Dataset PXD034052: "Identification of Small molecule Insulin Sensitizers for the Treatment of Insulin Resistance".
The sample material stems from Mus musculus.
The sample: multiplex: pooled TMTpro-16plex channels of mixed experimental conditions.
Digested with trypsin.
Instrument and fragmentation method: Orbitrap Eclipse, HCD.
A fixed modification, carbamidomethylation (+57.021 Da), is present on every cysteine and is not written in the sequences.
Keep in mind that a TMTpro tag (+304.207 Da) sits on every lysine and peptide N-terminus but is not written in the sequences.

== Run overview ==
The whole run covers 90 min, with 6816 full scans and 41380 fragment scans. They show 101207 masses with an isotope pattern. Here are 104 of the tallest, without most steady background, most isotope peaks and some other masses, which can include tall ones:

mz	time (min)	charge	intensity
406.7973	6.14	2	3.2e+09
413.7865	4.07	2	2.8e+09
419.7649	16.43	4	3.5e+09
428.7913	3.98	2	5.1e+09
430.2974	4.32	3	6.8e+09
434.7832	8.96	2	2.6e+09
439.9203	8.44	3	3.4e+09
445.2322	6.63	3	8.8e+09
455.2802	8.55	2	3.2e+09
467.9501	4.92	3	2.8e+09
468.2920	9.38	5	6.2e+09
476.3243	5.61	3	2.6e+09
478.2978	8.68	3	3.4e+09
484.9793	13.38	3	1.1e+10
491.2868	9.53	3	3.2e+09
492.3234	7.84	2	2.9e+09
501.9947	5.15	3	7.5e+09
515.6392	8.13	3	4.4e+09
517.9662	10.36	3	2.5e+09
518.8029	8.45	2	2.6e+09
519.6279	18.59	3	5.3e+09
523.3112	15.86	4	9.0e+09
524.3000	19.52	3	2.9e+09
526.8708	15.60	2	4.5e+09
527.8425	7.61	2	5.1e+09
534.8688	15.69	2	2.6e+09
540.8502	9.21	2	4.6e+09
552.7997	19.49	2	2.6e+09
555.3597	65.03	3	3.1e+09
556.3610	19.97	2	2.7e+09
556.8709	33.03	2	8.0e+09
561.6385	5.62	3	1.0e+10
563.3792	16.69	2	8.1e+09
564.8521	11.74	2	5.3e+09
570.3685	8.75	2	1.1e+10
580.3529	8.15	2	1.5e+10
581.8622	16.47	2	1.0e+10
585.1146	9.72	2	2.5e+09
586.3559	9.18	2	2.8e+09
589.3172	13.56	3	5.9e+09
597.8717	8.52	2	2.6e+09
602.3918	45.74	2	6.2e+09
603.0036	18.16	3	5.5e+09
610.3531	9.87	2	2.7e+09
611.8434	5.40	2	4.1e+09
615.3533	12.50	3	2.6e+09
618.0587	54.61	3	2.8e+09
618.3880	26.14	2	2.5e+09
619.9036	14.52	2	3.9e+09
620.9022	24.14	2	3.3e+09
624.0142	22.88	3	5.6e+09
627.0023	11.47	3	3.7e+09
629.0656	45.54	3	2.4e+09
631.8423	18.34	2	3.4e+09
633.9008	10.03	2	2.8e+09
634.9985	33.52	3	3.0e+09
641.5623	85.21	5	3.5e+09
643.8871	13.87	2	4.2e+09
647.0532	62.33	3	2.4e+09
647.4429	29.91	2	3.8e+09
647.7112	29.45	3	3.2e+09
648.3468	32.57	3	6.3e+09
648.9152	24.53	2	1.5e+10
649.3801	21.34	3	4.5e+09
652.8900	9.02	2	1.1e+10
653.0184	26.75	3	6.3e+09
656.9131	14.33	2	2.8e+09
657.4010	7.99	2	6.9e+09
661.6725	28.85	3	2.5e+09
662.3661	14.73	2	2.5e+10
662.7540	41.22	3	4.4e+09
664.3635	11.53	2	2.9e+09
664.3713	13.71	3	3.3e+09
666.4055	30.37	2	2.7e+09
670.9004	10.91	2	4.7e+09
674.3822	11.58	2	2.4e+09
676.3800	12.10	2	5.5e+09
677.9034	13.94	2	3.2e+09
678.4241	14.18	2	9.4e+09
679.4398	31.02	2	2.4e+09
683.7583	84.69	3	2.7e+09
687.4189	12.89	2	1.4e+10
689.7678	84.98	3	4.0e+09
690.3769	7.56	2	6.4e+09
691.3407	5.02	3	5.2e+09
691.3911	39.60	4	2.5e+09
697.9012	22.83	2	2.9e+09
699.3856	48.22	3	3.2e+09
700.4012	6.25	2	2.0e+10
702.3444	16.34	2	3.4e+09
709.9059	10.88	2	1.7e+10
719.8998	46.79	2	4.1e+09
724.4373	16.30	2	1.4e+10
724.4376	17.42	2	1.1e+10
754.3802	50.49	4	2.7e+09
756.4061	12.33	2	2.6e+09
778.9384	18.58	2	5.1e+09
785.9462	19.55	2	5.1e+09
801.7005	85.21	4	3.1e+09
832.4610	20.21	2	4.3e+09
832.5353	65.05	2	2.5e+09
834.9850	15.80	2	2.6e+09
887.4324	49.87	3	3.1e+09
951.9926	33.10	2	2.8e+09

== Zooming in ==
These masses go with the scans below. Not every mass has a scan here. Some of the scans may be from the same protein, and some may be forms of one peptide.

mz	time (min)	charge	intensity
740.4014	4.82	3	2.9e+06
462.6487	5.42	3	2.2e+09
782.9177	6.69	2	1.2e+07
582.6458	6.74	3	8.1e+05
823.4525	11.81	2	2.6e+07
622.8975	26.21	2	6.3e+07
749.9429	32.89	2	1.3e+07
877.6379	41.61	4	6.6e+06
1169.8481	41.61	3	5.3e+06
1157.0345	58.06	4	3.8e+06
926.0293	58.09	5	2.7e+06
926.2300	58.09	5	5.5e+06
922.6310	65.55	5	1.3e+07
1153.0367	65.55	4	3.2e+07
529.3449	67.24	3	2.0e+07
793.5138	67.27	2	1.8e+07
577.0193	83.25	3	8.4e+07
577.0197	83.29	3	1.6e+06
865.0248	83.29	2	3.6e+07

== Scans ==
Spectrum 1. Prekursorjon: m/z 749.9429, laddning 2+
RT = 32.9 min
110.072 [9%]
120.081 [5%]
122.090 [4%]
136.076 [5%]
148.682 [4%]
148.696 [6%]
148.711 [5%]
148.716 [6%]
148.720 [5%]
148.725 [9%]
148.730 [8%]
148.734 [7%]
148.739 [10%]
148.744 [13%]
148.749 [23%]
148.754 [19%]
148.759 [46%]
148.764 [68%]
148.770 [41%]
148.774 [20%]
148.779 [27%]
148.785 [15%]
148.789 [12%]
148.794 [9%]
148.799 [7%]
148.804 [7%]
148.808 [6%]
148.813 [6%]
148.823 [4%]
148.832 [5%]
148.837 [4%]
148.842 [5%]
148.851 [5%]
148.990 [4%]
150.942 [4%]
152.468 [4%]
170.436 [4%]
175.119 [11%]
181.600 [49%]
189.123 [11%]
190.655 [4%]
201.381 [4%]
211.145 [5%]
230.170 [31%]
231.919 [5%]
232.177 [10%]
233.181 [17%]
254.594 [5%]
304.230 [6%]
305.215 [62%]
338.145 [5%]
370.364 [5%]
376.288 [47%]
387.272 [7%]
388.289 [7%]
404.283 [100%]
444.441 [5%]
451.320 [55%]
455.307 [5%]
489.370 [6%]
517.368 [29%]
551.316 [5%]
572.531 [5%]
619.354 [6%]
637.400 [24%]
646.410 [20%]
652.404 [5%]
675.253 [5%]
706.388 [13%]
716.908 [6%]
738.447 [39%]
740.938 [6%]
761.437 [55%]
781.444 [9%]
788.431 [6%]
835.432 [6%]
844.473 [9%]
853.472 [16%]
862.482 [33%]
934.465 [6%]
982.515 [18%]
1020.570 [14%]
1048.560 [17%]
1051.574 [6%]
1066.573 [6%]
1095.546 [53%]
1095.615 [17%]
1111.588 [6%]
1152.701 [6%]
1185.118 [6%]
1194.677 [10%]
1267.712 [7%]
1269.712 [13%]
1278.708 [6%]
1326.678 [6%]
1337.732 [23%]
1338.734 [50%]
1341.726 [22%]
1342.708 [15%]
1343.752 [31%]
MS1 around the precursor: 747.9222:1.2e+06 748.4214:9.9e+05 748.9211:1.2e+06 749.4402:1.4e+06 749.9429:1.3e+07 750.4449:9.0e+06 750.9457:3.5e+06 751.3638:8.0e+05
Fragment annotation: cleaved tag 305.215 | a1 376.288 | b1 404.283 | y1 451.320 | a2 489.370 | b2 517.368 | y2 637.400 | b3 646.410 | y3 738.447 | precursor-18^2+ 740.938 | b4 761.437 | b5-18 844.473 | y4 853.472 | b5 862.482 | y5 982.515 | a6 1020.570 | b6 1048.560
Ranked matches:
1) VLEDTWK	near certain, 99%
From: Polyadenylate-binding protein-interacting protein 1 (Paip1, F6Y616)

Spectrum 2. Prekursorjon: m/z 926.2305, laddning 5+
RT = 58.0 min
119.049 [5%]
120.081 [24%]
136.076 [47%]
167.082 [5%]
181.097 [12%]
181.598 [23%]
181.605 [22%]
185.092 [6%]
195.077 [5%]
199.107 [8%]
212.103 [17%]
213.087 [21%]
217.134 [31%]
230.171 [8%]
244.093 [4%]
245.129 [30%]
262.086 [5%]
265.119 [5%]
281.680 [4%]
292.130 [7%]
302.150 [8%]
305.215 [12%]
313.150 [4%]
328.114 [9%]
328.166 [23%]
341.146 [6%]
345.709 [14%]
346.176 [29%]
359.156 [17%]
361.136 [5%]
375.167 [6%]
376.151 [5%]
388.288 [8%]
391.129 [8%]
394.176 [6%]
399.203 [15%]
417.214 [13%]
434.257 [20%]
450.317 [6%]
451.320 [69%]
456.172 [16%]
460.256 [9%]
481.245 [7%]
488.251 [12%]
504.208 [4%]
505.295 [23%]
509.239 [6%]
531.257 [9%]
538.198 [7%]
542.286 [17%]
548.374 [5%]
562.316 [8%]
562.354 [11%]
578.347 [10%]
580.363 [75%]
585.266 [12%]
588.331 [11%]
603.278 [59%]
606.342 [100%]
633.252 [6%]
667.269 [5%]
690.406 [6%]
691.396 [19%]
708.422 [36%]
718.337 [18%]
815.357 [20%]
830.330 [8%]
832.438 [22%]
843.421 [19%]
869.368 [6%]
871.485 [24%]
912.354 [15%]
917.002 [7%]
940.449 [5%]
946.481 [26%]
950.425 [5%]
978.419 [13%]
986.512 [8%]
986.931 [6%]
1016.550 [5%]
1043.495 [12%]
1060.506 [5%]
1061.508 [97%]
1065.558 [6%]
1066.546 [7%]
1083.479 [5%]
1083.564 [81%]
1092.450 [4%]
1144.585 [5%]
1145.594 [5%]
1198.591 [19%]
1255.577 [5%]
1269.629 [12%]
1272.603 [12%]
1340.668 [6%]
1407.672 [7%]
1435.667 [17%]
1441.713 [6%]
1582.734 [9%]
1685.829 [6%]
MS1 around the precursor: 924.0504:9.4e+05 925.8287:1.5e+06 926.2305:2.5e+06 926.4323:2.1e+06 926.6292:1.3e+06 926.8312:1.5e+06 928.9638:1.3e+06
Fragment annotation: imm(F) 120.081 | imm(Y) 136.076 | int(TP-18) 181.097 | int(DP-28) 185.092 | int(TP) 199.107 | int(PN) 212.103 | int(DP) 213.087 | int(PF-28) 217.134 | int(EN) 244.093 | int(PF) 245.129 | int(M(ox)N) 262.086 | int(YT) 265.119 | y2-18^2+ 281.680 | int(YQ) 292.130 | cleaved tag 305.215 | int(DPD) 328.114 | int(PTF-18) 328.166 | int(PEN) 341.146 | y3-18^2+ 345.709 | int(PTF) 346.176 | int(SDGV) 359.156 | int(TSDG) 361.136 | int(PNY) 375.167 | int(PDY) 376.151 | int(M(ox)NE) 391.129 | int(PFTA) 417.214 | b1 434.257 | y1 451.320 | int(PEND) 456.172 | int(PFTAA) 488.251 | int(PDYQ) 504.208 | b2 505.295 | int(PTFY) 509.239 | int(FM(ox)NE) 538.198 | y6^2+ 542.286 | y2-18 562.354 | a3 578.347 | y2 580.363 | b3-18 588.331 | int(PFTAAD) 603.278 | b3 606.342 | int(PDYQE) 633.252 | int(PENDPN) 667.269 | y3-18 690.406 | y3-17 691.396 | y3 708.422 | b5 832.438 | y12^2+ 843.421 | y4 871.485 | b6 946.481 | y5 986.512 | b7-18 1043.495 | b7 1061.508 | y6-18 1065.558 | y6-17 1066.546 | y6 1083.564 | y7 1198.591 | b9-17 1255.577 | y8 1269.629 | b9 1272.603 | y9 1340.668 | a10 1407.672 | b10 1435.667 | y10 1441.713 | b11 1582.734 | y12 1685.829
Ranked matches:
1) EATPENDPNYFM(ox)NEPTFYTSDGVPFTAADPDYQEK at M+2	very likely, 95%
From: Polyadenylate-binding protein-interacting protein 1 (Paip1, F6Y616)

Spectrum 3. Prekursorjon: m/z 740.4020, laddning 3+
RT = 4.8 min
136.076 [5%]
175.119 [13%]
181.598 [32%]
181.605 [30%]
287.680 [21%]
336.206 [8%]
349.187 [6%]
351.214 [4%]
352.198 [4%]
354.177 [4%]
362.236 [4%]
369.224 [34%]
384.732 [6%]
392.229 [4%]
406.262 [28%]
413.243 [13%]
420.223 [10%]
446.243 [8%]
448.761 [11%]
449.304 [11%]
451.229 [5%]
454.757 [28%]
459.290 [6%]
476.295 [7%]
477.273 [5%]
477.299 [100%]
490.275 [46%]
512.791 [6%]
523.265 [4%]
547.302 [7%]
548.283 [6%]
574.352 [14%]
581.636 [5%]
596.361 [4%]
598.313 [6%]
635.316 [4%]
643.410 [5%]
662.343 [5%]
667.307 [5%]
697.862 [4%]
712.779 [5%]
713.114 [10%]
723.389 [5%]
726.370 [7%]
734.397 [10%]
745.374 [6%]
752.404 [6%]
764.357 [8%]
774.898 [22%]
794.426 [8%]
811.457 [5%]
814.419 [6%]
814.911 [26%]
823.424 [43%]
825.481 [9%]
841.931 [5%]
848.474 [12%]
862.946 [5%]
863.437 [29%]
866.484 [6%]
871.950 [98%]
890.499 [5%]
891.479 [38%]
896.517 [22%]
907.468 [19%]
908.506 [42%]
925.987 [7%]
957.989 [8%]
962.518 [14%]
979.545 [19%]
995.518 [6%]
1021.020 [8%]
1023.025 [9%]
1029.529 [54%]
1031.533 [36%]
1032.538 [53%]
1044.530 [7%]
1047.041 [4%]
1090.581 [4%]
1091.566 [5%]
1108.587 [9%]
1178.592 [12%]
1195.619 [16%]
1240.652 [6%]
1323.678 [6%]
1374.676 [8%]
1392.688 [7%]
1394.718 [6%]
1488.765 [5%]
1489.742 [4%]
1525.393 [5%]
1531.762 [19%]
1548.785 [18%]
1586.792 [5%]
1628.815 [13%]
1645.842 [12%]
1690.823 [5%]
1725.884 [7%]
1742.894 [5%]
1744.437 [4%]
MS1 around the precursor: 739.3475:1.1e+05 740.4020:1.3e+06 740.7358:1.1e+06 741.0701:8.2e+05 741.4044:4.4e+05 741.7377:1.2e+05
Fragment annotation: y1 175.119 | int(PPPG) 349.187 | y3-18 351.214 | y3-17 352.198 | int(PGAQ) 354.177 | y3 369.224 | b1 406.262 | int(PPPGA) 420.223 | y9-17^2+ 446.243 | a2 449.304 | int(PPGAQ) 451.229 | y9^2+ 454.757 | b2-18 459.290 | b2 477.299 | y10^2+ 490.275 | int(PPPGAQ) 548.283 | b3 574.352 | y18^3+ 581.636 | y5 596.361 | y12^2+ 598.313 | y13^2+ 662.343 | y14^2+ 697.862 | y7-17 723.389 | y15^2+ 726.370 | precursor-18^3+ 734.397 | y16^2+ 774.898 | y8-17 794.426 | y8 811.457 | y17-18^2+ 814.419 | y17-17^2+ 814.911 | y17^2+ 823.424 | b6 825.481 | y18-18^2+ 862.946 | y18-17^2+ 863.437 | y18^2+ 871.950 | y9-18 890.499 | y9-17 891.479 | b7 896.517 | y19^2+ 907.468 | y9 908.506 | b17^2+ 925.987 | y10-17 962.518 | y10 979.545 | y11-18 1090.581 | y11-17 1091.566 | y11 1108.587 | y12-17 1178.592 | y12 1195.619 | b10 1240.652 | y13 1323.678 | y14 1394.718 | y16-17 1531.762 | y16 1548.785 | y17-17 1628.815 | y17 1645.842 | y18 1742.894
Ranked matches:
1) TAPPPGAQSEAPAGSARPPR	near certain, 99%
From: Polyadenylate-binding protein-interacting protein 1 (Paip1, F6Y616)

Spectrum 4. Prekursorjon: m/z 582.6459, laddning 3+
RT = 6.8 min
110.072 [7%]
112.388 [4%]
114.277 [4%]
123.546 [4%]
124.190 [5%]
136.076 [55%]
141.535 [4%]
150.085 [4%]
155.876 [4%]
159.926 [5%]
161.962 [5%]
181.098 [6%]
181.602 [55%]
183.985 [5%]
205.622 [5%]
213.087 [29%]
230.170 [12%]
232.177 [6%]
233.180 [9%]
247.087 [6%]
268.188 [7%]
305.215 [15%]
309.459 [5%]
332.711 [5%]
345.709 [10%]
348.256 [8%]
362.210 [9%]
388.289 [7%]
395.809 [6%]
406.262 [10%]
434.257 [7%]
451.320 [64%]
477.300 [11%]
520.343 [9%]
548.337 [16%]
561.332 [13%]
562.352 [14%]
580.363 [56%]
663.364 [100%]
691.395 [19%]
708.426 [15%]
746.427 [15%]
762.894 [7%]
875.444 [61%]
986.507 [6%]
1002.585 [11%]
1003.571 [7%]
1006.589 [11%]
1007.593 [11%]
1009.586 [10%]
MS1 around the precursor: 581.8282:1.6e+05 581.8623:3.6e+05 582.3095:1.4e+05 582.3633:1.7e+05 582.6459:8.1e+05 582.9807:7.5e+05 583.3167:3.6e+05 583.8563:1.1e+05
Fragment annotation: imm(Y) 136.076 | int(DP) 213.087 | cleaved tag 305.215 | y3-18^2+ 345.709 | b1 406.262 | y1 451.320 | b2 477.300 | a3 520.343 | b3 548.337 | y2-18 562.352 | y2 580.363 | b4 663.364 | y3-17 691.395 | y3 708.426 | b6 875.444 | y5 986.507
Ranked matches:
1) TAADPDYQEK	near certain, 99%
From: Polyadenylate-binding protein-interacting protein 1 (Paip1, F6Y616)

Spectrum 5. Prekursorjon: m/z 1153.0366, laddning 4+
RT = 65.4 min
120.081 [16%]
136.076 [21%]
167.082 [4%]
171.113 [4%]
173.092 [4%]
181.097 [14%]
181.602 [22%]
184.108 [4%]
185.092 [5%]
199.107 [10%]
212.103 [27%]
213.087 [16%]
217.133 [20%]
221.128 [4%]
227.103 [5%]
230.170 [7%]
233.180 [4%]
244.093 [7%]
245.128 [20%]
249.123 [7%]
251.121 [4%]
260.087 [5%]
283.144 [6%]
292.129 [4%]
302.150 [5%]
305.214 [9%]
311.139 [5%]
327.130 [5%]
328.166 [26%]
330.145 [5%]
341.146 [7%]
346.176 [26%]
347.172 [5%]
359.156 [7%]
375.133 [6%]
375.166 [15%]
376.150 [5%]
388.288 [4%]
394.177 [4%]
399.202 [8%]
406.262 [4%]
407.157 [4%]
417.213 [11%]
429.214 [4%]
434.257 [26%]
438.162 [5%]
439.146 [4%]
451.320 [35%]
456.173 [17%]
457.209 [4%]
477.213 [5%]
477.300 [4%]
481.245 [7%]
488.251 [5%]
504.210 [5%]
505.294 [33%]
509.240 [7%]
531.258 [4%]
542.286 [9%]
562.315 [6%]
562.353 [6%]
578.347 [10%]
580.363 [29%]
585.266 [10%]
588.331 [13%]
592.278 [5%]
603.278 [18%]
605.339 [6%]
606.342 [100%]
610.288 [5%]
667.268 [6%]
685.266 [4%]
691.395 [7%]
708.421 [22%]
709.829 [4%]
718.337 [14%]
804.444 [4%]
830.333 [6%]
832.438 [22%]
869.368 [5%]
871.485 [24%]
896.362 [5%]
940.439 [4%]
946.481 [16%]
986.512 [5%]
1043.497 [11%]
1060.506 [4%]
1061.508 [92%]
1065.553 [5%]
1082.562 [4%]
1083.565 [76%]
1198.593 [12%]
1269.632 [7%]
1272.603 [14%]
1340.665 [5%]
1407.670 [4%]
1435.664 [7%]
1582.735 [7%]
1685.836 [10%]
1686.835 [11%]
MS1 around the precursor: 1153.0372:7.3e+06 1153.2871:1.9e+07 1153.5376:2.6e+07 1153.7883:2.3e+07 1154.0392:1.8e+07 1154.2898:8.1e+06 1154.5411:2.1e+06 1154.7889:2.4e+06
Compared with scan 4, this peptide measures about 2863.20 Da heavier. The peaks in common include scan 4's y1, y2, y3 and y5.
Fragment annotation: imm(F) 120.081 | imm(Y) 136.076 | int(TP-28) 171.113 | int(AT) 173.092 | int(TP-18) 181.097 | int(PN-28) 184.108 | int(DP-28) 185.092 | int(TP) 199.107 | int(PN) 212.103 | int(DP) 213.087 | int(PF-28) 217.133 | int(TF-28) 221.128 | int(PE) 227.103 | int(EN) 244.093 | int(PF) 245.128 | int(TF) 249.123 | int(SDG) 260.087 | int(YF-28) 283.144 | int(YQ) 292.129 | cleaved tag 305.214 | int(YF) 311.139 | int(NDP) 327.130 | int(PTF-18) 328.166 | int(PEN) 341.146 | int(PTF) 346.176 | int(SDGV) 359.156 | int(MNE) 375.133 | int(PNY) 375.166 | int(PDY) 376.150 | a1 406.262 | int(DYQ) 407.157 | int(PFTA) 417.213 | b1 434.257 | y1 451.320 | int(PEND) 456.173 | a2 477.300 | int(PFTAA) 488.251 | int(PDYQ) 504.210 | b2 505.294 | int(PTFY) 509.240 | y6^2+ 542.286 | y2-18 562.353 | a3 578.347 | y2 580.363 | b3-18 588.331 | int(PFTAAD) 603.278 | b3 606.342 | int(PTFYT) 610.288 | int(PENDPN) 667.268 | y3-17 691.395 | y3 708.421 | a5 804.444 | b5 832.438 | y4 871.485 | b6 946.481 | y5 986.512 | b7-18 1043.497 | b7 1061.508 | y6-18 1065.553 | y6 1083.565 | y7 1198.593 | y8 1269.632 | b9 1272.603 | y9 1340.665 | a10 1407.670 | b10 1435.664 | b11 1582.735 | y12 1685.836 | y12 13C 1686.835
Ranked matches:
1) EATPENDPNYFMNEPTFYTSDGVPFTAADPDYQEK	near certain, 99%
From: Polyadenylate-binding protein-interacting protein 1 (Paip1, F6Y616)

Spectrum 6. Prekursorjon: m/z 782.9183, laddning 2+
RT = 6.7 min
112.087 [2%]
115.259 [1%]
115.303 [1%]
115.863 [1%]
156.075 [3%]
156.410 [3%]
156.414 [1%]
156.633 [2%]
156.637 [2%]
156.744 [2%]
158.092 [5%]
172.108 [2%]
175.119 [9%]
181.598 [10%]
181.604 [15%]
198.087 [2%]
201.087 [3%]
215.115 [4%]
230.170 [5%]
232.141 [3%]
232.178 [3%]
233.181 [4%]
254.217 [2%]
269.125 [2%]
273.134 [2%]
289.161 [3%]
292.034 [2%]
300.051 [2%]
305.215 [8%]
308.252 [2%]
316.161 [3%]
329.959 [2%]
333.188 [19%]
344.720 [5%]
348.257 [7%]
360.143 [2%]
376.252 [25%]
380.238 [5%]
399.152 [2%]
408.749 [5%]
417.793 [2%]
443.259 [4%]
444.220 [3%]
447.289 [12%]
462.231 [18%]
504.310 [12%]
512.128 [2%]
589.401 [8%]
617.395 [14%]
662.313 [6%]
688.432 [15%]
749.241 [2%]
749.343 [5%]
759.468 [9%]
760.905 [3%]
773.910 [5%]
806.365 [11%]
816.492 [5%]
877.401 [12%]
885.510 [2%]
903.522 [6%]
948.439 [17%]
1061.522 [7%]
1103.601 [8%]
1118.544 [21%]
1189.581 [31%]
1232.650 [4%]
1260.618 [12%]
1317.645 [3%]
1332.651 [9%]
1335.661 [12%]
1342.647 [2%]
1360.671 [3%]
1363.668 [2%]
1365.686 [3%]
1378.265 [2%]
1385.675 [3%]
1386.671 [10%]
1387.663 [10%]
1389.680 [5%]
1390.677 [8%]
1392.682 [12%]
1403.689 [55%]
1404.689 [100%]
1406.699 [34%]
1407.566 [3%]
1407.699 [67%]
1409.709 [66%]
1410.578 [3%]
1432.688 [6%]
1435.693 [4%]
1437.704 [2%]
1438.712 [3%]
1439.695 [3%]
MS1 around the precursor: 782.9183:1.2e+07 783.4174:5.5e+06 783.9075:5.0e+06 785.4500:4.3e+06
Fragment annotation: imm(R-17) 112.087 | y1-17 158.092 | y1 175.119 | y2-17 215.115 | y2 232.141 | cleaved tag 305.215 | y3-17 316.161 | y3 333.188 | a1 348.257 | int(EET) 360.143 | b1 376.252 | y4-18 444.220 | b2 447.289 | y4 462.231 | b3 504.310 | a4 589.401 | b4 617.395 | y6 662.313 | b5 688.432 | y7 749.343 | b6 759.468 | precursor-18^2+ 773.910 | y8 806.365 | b7 816.492 | y9 877.401 | b8-18 885.510 | b8 903.522 | y10 948.439 | y11 1061.522 | b10 1103.601 | y12 1118.544 | y13 1189.581 | b11 1232.650
Ranked matches:
1) AAGLAAGSAEETGR	near certain, 99%
From: LanC-like protein 2 (Lancl2, Q9JJK2)

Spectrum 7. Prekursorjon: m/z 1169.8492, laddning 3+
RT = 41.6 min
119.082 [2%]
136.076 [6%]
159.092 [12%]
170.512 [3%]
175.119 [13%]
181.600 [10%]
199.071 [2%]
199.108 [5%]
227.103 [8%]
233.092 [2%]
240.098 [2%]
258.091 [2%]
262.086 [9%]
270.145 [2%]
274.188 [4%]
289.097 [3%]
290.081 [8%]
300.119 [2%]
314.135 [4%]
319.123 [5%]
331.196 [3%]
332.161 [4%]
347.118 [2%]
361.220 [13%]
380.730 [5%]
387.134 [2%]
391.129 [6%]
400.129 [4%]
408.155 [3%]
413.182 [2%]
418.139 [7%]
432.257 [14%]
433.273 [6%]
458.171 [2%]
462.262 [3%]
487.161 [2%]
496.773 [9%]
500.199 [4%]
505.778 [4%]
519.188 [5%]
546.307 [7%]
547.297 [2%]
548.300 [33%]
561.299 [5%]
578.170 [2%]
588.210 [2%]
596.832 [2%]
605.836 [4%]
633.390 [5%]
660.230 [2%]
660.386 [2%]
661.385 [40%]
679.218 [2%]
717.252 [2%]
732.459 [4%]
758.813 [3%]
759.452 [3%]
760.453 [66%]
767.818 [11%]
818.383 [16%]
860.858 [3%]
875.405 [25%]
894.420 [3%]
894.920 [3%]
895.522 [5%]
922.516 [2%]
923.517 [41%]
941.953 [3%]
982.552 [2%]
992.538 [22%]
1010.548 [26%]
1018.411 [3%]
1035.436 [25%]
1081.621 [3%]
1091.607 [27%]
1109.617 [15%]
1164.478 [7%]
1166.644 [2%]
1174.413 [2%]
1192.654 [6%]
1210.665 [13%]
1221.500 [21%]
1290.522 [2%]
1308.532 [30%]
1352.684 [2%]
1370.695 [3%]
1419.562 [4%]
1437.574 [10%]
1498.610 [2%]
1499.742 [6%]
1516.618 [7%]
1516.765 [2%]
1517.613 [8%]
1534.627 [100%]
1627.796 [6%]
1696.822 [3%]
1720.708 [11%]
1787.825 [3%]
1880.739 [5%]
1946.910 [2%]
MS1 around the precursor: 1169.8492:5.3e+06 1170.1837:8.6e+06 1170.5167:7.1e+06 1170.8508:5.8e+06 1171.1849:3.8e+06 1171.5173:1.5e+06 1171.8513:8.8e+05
Fragment annotation: imm(Y) 136.076 | imm(W) 159.092 | y1 175.119 | int(PE-28) 199.108 | int(PE) 227.103 | int(PC) 258.091 | int(TC) 262.086 | y2 274.188 | int(QC) 289.097 | int(CE) 290.081 | int(PES) 314.135 | int(CW-28) 319.123 | int(CW) 347.118 | y3 361.220 | int(PCE) 387.134 | int(TCE) 391.129 | int(CEQ-18) 400.129 | int(WPE) 413.182 | int(CEQ) 418.139 | y4 432.257 | b1 433.273 | int(PCEA) 458.171 | int(PESGE) 500.199 | int(TCEQ) 519.188 | b2 548.300 | y5 561.299 | int(CEQC) 578.170 | a3 633.390 | int(PESGEC) 660.230 | b3 661.385 | a4 732.459 | y14-18^2+ 758.813 | b4 760.453 | y14^2+ 767.818 | y7 818.383 | y15^2+ 860.858 | y8 875.405 | a5 895.522 | b5 923.517 | a6 982.552 | b6-18 992.538 | b6 1010.548 | y9-17 1018.411 | y9 1035.436 | a7 1081.621 | b7-18 1091.607 | b7 1109.617 | y10 1164.478 | b8-18 1192.654 | b8 1210.665 | y11 1221.500 | y12-18 1290.522 | y12 1308.532 | b9-18 1352.684 | b9 1370.695 | y13-18 1419.562 | y13 1437.574 | b10 1499.742 | y14-18 1516.618 | y14-17 1517.613 | y14 1534.627 | b11 1627.796 | y15 1720.708 | b12 1787.825 | y16 1880.739
Ranked matches:
1) QDIVYSVTCEQCWPESGECGPCEASVR	near certain, 99%
From: Ephrin type-A receptor 2 (Epha2, Q03145)

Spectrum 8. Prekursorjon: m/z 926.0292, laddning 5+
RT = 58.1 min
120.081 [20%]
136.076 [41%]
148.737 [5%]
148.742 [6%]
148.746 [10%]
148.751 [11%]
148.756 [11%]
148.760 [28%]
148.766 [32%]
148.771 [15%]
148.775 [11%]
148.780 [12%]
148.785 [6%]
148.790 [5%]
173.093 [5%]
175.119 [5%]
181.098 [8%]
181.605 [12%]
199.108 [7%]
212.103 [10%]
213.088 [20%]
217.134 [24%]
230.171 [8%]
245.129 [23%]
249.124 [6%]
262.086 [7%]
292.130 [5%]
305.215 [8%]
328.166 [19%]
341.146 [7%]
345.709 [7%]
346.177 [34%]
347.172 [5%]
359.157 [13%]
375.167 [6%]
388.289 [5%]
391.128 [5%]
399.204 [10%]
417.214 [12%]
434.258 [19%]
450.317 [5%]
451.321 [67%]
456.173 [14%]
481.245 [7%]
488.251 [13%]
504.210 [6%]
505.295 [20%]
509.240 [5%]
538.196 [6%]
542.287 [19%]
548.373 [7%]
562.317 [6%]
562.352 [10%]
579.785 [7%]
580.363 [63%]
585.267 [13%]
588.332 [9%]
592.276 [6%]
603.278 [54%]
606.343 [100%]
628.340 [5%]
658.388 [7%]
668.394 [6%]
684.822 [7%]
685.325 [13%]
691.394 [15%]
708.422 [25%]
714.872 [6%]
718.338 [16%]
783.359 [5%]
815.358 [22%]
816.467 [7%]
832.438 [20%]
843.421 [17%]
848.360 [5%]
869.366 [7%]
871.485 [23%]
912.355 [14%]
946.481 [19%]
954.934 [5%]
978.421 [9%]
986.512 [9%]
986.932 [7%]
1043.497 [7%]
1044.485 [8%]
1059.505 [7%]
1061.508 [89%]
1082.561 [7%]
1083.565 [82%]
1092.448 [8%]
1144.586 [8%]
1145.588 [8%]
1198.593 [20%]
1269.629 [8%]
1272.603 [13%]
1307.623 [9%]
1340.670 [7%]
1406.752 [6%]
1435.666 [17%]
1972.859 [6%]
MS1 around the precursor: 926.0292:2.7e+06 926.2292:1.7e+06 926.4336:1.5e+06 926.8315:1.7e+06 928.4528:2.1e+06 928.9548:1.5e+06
Fragment annotation: imm(F) 120.081 | imm(Y) 136.076 | int(AT) 173.093 | int(TP-18) 181.098 | int(TP) 199.108 | int(PN) 212.103 | int(DP) 213.088 | int(PF-28) 217.134 | int(PF) 245.129 | int(TF) 249.124 | int(M(ox)N) 262.086 | int(YQ) 292.130 | cleaved tag 305.215 | int(PTF-18) 328.166 | int(PEN) 341.146 | y3-18^2+ 345.709 | int(PTF) 346.177 | int(SDGV) 359.157 | int(PNY) 375.167 | int(M(ox)NE) 391.128 | int(PFTA) 417.214 | b1 434.258 | y1 451.321 | int(PEND) 456.173 | int(PFTAA) 488.251 | int(PDYQ) 504.210 | b2 505.295 | int(PTFY) 509.240 | int(FM(ox)NE) 538.196 | y6^2+ 542.287 | y2-18 562.352 | y2 580.363 | b3-18 588.332 | int(PFTAAD) 603.278 | b3 606.343 | y3-17 691.394 | y3 708.422 | b5 832.438 | y12^2+ 843.421 | y4 871.485 | b6 946.481 | y5 986.512 | b7-18 1043.497 | b7-17 1044.485 | b7 1061.508 | y6 1083.565 | y7 1198.593 | y8 1269.629 | b9 1272.603 | y9 1340.670 | b10 1435.666 | b14 1972.859
Ranked matches:
1) EATPENDPNYFM(ox)NEPTFYTSDGVPFTAADPDYQEK at M+1	near certain, 98%
From: Polyadenylate-binding protein-interacting protein 1 (Paip1, F6Y616)

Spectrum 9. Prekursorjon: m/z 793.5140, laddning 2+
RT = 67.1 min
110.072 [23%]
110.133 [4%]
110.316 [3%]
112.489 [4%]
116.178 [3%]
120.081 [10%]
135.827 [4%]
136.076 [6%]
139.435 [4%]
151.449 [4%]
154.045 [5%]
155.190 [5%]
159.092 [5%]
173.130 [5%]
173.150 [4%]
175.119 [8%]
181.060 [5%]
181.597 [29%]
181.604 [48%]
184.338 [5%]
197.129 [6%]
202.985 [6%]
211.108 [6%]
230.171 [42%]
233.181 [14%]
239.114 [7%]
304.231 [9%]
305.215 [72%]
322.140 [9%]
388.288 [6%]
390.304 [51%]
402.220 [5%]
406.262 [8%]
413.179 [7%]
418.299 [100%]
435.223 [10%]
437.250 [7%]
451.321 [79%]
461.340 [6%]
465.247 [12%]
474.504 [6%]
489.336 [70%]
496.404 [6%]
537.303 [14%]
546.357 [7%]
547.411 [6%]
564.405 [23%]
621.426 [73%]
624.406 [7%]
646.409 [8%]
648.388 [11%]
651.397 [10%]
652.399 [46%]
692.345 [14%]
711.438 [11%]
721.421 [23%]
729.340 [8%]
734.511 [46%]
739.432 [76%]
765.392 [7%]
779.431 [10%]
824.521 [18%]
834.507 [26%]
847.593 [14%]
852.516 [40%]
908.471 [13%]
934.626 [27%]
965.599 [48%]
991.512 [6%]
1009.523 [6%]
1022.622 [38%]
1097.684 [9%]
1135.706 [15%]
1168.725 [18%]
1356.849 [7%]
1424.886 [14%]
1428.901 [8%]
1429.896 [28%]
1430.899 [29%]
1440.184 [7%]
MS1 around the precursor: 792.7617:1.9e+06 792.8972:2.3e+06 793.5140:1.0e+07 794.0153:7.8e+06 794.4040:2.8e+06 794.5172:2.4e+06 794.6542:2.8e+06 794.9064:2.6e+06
Fragment annotation: imm(Y) 136.076 | cleaved tag 305.215 | int(AYS) 322.140 | a1 390.304 | b1 418.299 | int(AYSL) 435.223 | y1 451.321 | a2 461.340 | b2 489.336 | y2 564.405 | y3 621.426 | a3 624.406 | b3 652.399 | a4 711.438 | b4-18 721.421 | y4 734.511 | b4 739.432 | a5 824.521 | b5-18 834.507 | y5 847.593 | b5 852.516 | y6 934.626 | b6 965.599 | b7 1022.622 | y7 1097.684 | b8 1135.706 | y8 1168.725
Ranked matches:
1) IAYSLLGLK	near certain, 99%
From: Ephrin type-A receptor 2 (Epha2, Q03145)

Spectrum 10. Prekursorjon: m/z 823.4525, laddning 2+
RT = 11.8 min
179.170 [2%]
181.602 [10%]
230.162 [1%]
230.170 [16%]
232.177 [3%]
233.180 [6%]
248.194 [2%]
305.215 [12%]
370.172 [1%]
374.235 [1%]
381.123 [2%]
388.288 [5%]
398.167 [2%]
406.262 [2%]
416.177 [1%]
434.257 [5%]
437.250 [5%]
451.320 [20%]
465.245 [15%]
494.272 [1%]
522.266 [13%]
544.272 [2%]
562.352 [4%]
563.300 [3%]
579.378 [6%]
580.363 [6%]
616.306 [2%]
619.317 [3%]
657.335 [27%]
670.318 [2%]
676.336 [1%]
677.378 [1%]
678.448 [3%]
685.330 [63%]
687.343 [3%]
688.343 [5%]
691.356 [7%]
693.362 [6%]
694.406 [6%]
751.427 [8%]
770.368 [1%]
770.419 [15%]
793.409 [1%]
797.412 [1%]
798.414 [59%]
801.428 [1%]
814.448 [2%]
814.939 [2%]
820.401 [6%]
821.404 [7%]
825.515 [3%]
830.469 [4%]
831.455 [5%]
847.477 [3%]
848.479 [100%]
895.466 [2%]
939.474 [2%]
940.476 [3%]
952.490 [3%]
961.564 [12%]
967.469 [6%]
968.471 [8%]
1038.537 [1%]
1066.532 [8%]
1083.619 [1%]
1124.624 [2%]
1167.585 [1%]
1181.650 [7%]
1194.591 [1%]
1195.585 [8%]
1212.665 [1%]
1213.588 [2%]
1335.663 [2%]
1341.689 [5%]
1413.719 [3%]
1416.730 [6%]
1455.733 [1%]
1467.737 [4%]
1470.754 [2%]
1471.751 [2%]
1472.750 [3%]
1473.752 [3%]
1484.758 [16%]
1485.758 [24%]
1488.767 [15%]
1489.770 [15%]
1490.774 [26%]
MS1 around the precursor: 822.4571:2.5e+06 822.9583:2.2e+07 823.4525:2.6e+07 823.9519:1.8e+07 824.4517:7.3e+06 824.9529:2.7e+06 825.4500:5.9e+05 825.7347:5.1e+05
Fragment annotation: cleaved tag 305.215 | int(PGNE) 398.167 | a1 437.250 | y1 451.320 | b1 465.245 | a2 494.272 | b2 522.266 | y2-18 562.352 | y2 580.363 | a3 657.335 | y3-17 677.378 | b3 685.330 | y3 694.406 | y4 751.427 | a4 770.419 | b4 798.414 | precursor-18^2+ 814.448 | precursor-17^2+ 814.939 | y5-18 830.469 | y5-17 831.455 | y5 848.479 | b5 895.466 | b6 952.490 | y6 961.564 | a7 1038.537 | b7 1066.532 | y7 1124.624 | a8 1167.585 | y8 1181.650 | b8 1195.585
Ranked matches:
1) CGYLPGNEK	very likely, 90%
From: Proteasome activator complex subunit 2 (Psme2, P97372)

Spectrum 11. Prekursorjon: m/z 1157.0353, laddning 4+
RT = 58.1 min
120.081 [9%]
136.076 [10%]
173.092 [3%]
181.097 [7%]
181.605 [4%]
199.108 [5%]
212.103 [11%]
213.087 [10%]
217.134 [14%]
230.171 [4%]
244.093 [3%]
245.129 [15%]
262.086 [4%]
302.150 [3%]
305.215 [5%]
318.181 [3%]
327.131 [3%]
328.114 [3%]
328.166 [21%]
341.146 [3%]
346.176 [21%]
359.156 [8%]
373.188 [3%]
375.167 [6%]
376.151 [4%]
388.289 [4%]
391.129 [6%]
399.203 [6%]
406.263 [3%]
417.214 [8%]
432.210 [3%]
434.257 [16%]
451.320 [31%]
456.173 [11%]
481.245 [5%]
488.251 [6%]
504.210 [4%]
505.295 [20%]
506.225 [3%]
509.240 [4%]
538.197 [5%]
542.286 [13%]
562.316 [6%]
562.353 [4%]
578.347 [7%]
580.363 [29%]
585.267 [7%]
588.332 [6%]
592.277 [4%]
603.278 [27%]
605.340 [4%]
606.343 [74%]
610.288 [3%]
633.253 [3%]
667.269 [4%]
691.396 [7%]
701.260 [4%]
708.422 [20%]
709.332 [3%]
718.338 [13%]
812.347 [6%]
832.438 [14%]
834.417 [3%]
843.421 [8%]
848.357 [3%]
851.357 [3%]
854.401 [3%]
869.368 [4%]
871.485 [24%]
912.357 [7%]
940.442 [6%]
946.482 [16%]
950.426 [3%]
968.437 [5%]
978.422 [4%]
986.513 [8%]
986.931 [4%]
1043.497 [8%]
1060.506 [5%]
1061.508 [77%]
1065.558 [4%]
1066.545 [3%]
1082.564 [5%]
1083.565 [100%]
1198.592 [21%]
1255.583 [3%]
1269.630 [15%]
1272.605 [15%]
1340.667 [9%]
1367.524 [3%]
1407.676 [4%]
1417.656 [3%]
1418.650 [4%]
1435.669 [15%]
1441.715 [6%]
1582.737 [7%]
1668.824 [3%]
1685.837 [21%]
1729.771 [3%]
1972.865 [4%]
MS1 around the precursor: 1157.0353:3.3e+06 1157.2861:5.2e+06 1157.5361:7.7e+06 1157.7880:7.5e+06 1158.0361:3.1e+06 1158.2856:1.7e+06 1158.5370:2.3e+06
Compared with scan 5, the neutral mass is about 15.99 Da heavier. Shared peaks include scan 5's y4, y5, y6, y6^2+, y7, y8, y9 and y12.
Fragment annotation: imm(F) 120.081 | imm(Y) 136.076 | int(AT) 173.092 | int(TP-18) 181.097 | int(TP) 199.108 | int(PN) 212.103 | int(DP) 213.087 | int(PF-28) 217.134 | int(EN) 244.093 | int(PF) 245.129 | int(M(ox)N) 262.086 | cleaved tag 305.215 | int(NDP) 327.131 | int(DPD) 328.114 | int(PTF-18) 328.166 | int(PEN) 341.146 | int(PTF) 346.176 | int(SDGV) 359.156 | int(PNY) 375.167 | int(PDY) 376.151 | int(M(ox)NE) 391.129 | a1 406.263 | int(PFTA) 417.214 | b1 434.257 | y1 451.320 | int(PEND) 456.173 | int(PFTAA) 488.251 | int(PDYQ) 504.210 | b2 505.295 | int(PTFY) 509.240 | int(FM(ox)NE) 538.197 | y6^2+ 542.286 | y2-18 562.353 | a3 578.347 | y2 580.363 | b3-18 588.332 | int(PFTAAD) 603.278 | b3 606.343 | int(PTFYT) 610.288 | int(PDYQE) 633.253 | int(PENDPN) 667.269 | y3-17 691.396 | y3 708.422 | b5 832.438 | y12-18^2+ 834.417 | y12^2+ 843.421 | y4 871.485 | b6 946.482 | y5 986.513 | b7-18 1043.497 | b7 1061.508 | y6-18 1065.558 | y6-17 1066.545 | y6 1083.565 | y7 1198.592 | b9-17 1255.583 | y8 1269.630 | b9 1272.605 | y9 1340.667 | a10 1407.676 | b10-18 1417.656 | b10-17 1418.650 | b10 1435.669 | y10 1441.715 | b11 1582.737 | y12-17 1668.824 | y12 1685.837 | b12 1729.771 | b14 1972.865
Ranked matches:
1) EATPENDPNYFM(ox)NEPTFYTSDGVPFTAADPDYQEK	near certain, 99%
From: Polyadenylate-binding protein-interacting protein 1 (Paip1, F6Y616)

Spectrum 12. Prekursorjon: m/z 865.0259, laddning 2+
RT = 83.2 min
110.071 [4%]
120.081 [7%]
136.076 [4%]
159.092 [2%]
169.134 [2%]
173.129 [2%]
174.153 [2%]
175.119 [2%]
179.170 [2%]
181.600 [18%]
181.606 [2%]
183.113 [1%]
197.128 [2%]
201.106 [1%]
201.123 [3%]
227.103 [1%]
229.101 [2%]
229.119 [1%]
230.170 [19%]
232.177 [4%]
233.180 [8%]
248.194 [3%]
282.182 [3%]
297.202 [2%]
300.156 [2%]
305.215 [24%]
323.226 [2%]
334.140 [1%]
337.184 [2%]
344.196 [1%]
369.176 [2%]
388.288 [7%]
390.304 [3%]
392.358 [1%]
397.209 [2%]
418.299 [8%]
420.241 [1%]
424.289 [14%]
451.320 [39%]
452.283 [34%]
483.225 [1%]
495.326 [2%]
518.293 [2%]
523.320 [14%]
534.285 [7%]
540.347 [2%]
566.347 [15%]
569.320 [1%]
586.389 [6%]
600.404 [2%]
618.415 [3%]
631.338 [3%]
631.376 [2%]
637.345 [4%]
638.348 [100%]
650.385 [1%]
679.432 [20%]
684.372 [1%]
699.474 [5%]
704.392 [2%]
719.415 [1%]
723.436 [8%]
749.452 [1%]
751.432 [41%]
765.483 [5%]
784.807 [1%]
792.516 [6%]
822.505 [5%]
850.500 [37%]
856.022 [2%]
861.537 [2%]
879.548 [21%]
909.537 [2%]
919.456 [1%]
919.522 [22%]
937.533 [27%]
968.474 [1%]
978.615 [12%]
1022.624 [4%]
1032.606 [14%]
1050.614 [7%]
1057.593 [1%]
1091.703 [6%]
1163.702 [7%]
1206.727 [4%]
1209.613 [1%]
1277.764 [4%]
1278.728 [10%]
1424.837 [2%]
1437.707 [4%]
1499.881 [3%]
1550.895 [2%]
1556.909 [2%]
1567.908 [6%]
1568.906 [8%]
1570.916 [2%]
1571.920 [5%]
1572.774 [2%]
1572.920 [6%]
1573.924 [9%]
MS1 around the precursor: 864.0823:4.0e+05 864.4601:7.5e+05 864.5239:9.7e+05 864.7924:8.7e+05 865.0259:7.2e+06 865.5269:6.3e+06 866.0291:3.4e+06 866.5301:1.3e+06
Fragment annotation: imm(F) 120.081 | int(SI-28) 173.129 | int(SI-18) 183.113 | int(SI) 201.123 | int(DI) 229.119 | int(ADI) 300.156 | cleaved tag 305.215 | a1 424.289 | y1 451.320 | b1 452.283 | a2 495.326 | b2 523.320 | y2 566.347 | b3 638.348 | y3 679.432 | a4 723.436 | b4 751.432 | y4 792.516 | a5 822.505 | b5 850.500 | precursor-18^2+ 856.022 | y5-18 861.537 | y5 879.548 | a6 909.537 | b6-18 919.522 | b6 937.533 | y6 978.615 | a7 1022.624 | b7-18 1032.606 | b7 1050.614 | y7 1091.703 | b8 1163.702 | y8 1206.727 | y9 1277.764 | b9 1278.728
Ranked matches:
1) FADIVSILDK	near certain, 99%
From: Ephrin type-A receptor 2 (Epha2, Q03145)

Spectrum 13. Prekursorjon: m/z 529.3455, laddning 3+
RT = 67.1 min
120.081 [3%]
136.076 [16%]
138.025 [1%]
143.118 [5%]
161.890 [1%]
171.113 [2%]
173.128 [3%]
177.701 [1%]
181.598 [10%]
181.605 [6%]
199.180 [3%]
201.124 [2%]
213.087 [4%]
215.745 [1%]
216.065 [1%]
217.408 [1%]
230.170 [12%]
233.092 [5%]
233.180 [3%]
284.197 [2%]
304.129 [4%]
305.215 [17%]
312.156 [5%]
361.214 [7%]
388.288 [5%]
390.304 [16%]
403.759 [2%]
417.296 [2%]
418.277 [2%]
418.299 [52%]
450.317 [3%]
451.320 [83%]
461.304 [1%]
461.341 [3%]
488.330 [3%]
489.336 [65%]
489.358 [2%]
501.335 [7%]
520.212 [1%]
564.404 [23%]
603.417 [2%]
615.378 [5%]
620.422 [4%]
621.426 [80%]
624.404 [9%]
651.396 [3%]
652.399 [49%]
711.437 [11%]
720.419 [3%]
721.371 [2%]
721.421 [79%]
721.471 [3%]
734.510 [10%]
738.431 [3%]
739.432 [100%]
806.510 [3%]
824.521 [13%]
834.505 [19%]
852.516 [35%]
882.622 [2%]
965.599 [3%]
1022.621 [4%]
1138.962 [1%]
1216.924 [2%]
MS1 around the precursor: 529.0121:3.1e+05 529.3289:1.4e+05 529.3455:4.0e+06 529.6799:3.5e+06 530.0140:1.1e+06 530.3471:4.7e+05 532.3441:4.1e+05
The same neutral mass as scan 9, in a different charge state and at about the same time. The peaks in common include scan 9's b4, b5, b6, b7, y1, y2, y3 and y4.
Fragment annotation: imm(Y) 136.076 | int(LG-28) 143.118 | int(LG) 171.113 | int(SL-28) 173.128 | int(SL) 201.124 | int(LLG) 284.197 | cleaved tag 305.215 | a1 390.304 | b1 418.299 | y1 451.320 | a2 461.341 | b2 489.336 | y2 564.404 | y3-18 603.417 | y3 621.426 | a3 624.404 | b3 652.399 | a4 711.437 | b4-18 721.421 | y4 734.510 | b4 739.432 | a5 824.521 | b5-18 834.505 | b5 852.516 | b6 965.599 | b7 1022.621
Ranked matches:
1) IAYSLLGLK	near certain, 99%
From: Ephrin type-A receptor 2 (Epha2, Q03145)

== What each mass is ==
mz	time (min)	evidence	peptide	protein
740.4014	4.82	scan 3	TAPPPGAQSEAPAGSARPPR	Paip1
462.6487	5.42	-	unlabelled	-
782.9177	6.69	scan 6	AAGLAAGSAEETGR	Lancl2
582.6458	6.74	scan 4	TAADPDYQEK	Paip1
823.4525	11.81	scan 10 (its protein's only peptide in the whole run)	CGYLPGNEK	Psme2 (rests on one peptide)
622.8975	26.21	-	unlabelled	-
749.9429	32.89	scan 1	VLEDTWK	Paip1
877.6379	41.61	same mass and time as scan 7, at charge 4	QDIVYSVTCEQCWPESGECGPCEASVR	Epha2
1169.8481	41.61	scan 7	QDIVYSVTCEQCWPESGECGPCEASVR	Epha2
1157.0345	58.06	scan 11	EATPENDPNYFM(ox)NEPTFYTSDGVPFTAADPDYQEK	Paip1
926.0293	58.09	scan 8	EATPENDPNYFM(ox)NEPTFYTSDGVPFTAADPDYQEK at M+1	Paip1
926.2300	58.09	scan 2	EATPENDPNYFM(ox)NEPTFYTSDGVPFTAADPDYQEK at M+2	Paip1
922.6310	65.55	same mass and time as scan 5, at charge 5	EATPENDPNYFMNEPTFYTSDGVPFTAADPDYQEK	Paip1
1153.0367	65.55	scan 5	EATPENDPNYFMNEPTFYTSDGVPFTAADPDYQEK	Paip1
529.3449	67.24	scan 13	IAYSLLGLK	Epha2
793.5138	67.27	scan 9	IAYSLLGLK	Epha2
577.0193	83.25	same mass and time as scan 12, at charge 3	FADIVSILDK	Epha2
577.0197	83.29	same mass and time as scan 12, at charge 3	FADIVSILDK	Epha2
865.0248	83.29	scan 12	FADIVSILDK	Epha2

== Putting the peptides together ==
- Scans 1, 2, 3, 4, 5, 8 and 11: 4 peptides of Polyadenylate-binding protein-interacting protein 1 (Paip1, F6Y616). These scans cover residues 69-88, 334-340 and 393-427 of its 484 residues.
- Scans 7, 9, 12 and 13: 3 peptides of Ephrin type-A receptor 2 (Epha2, Q03145). These scans cover residues 359-385, 865-874 and 959-967 of its 977 residues.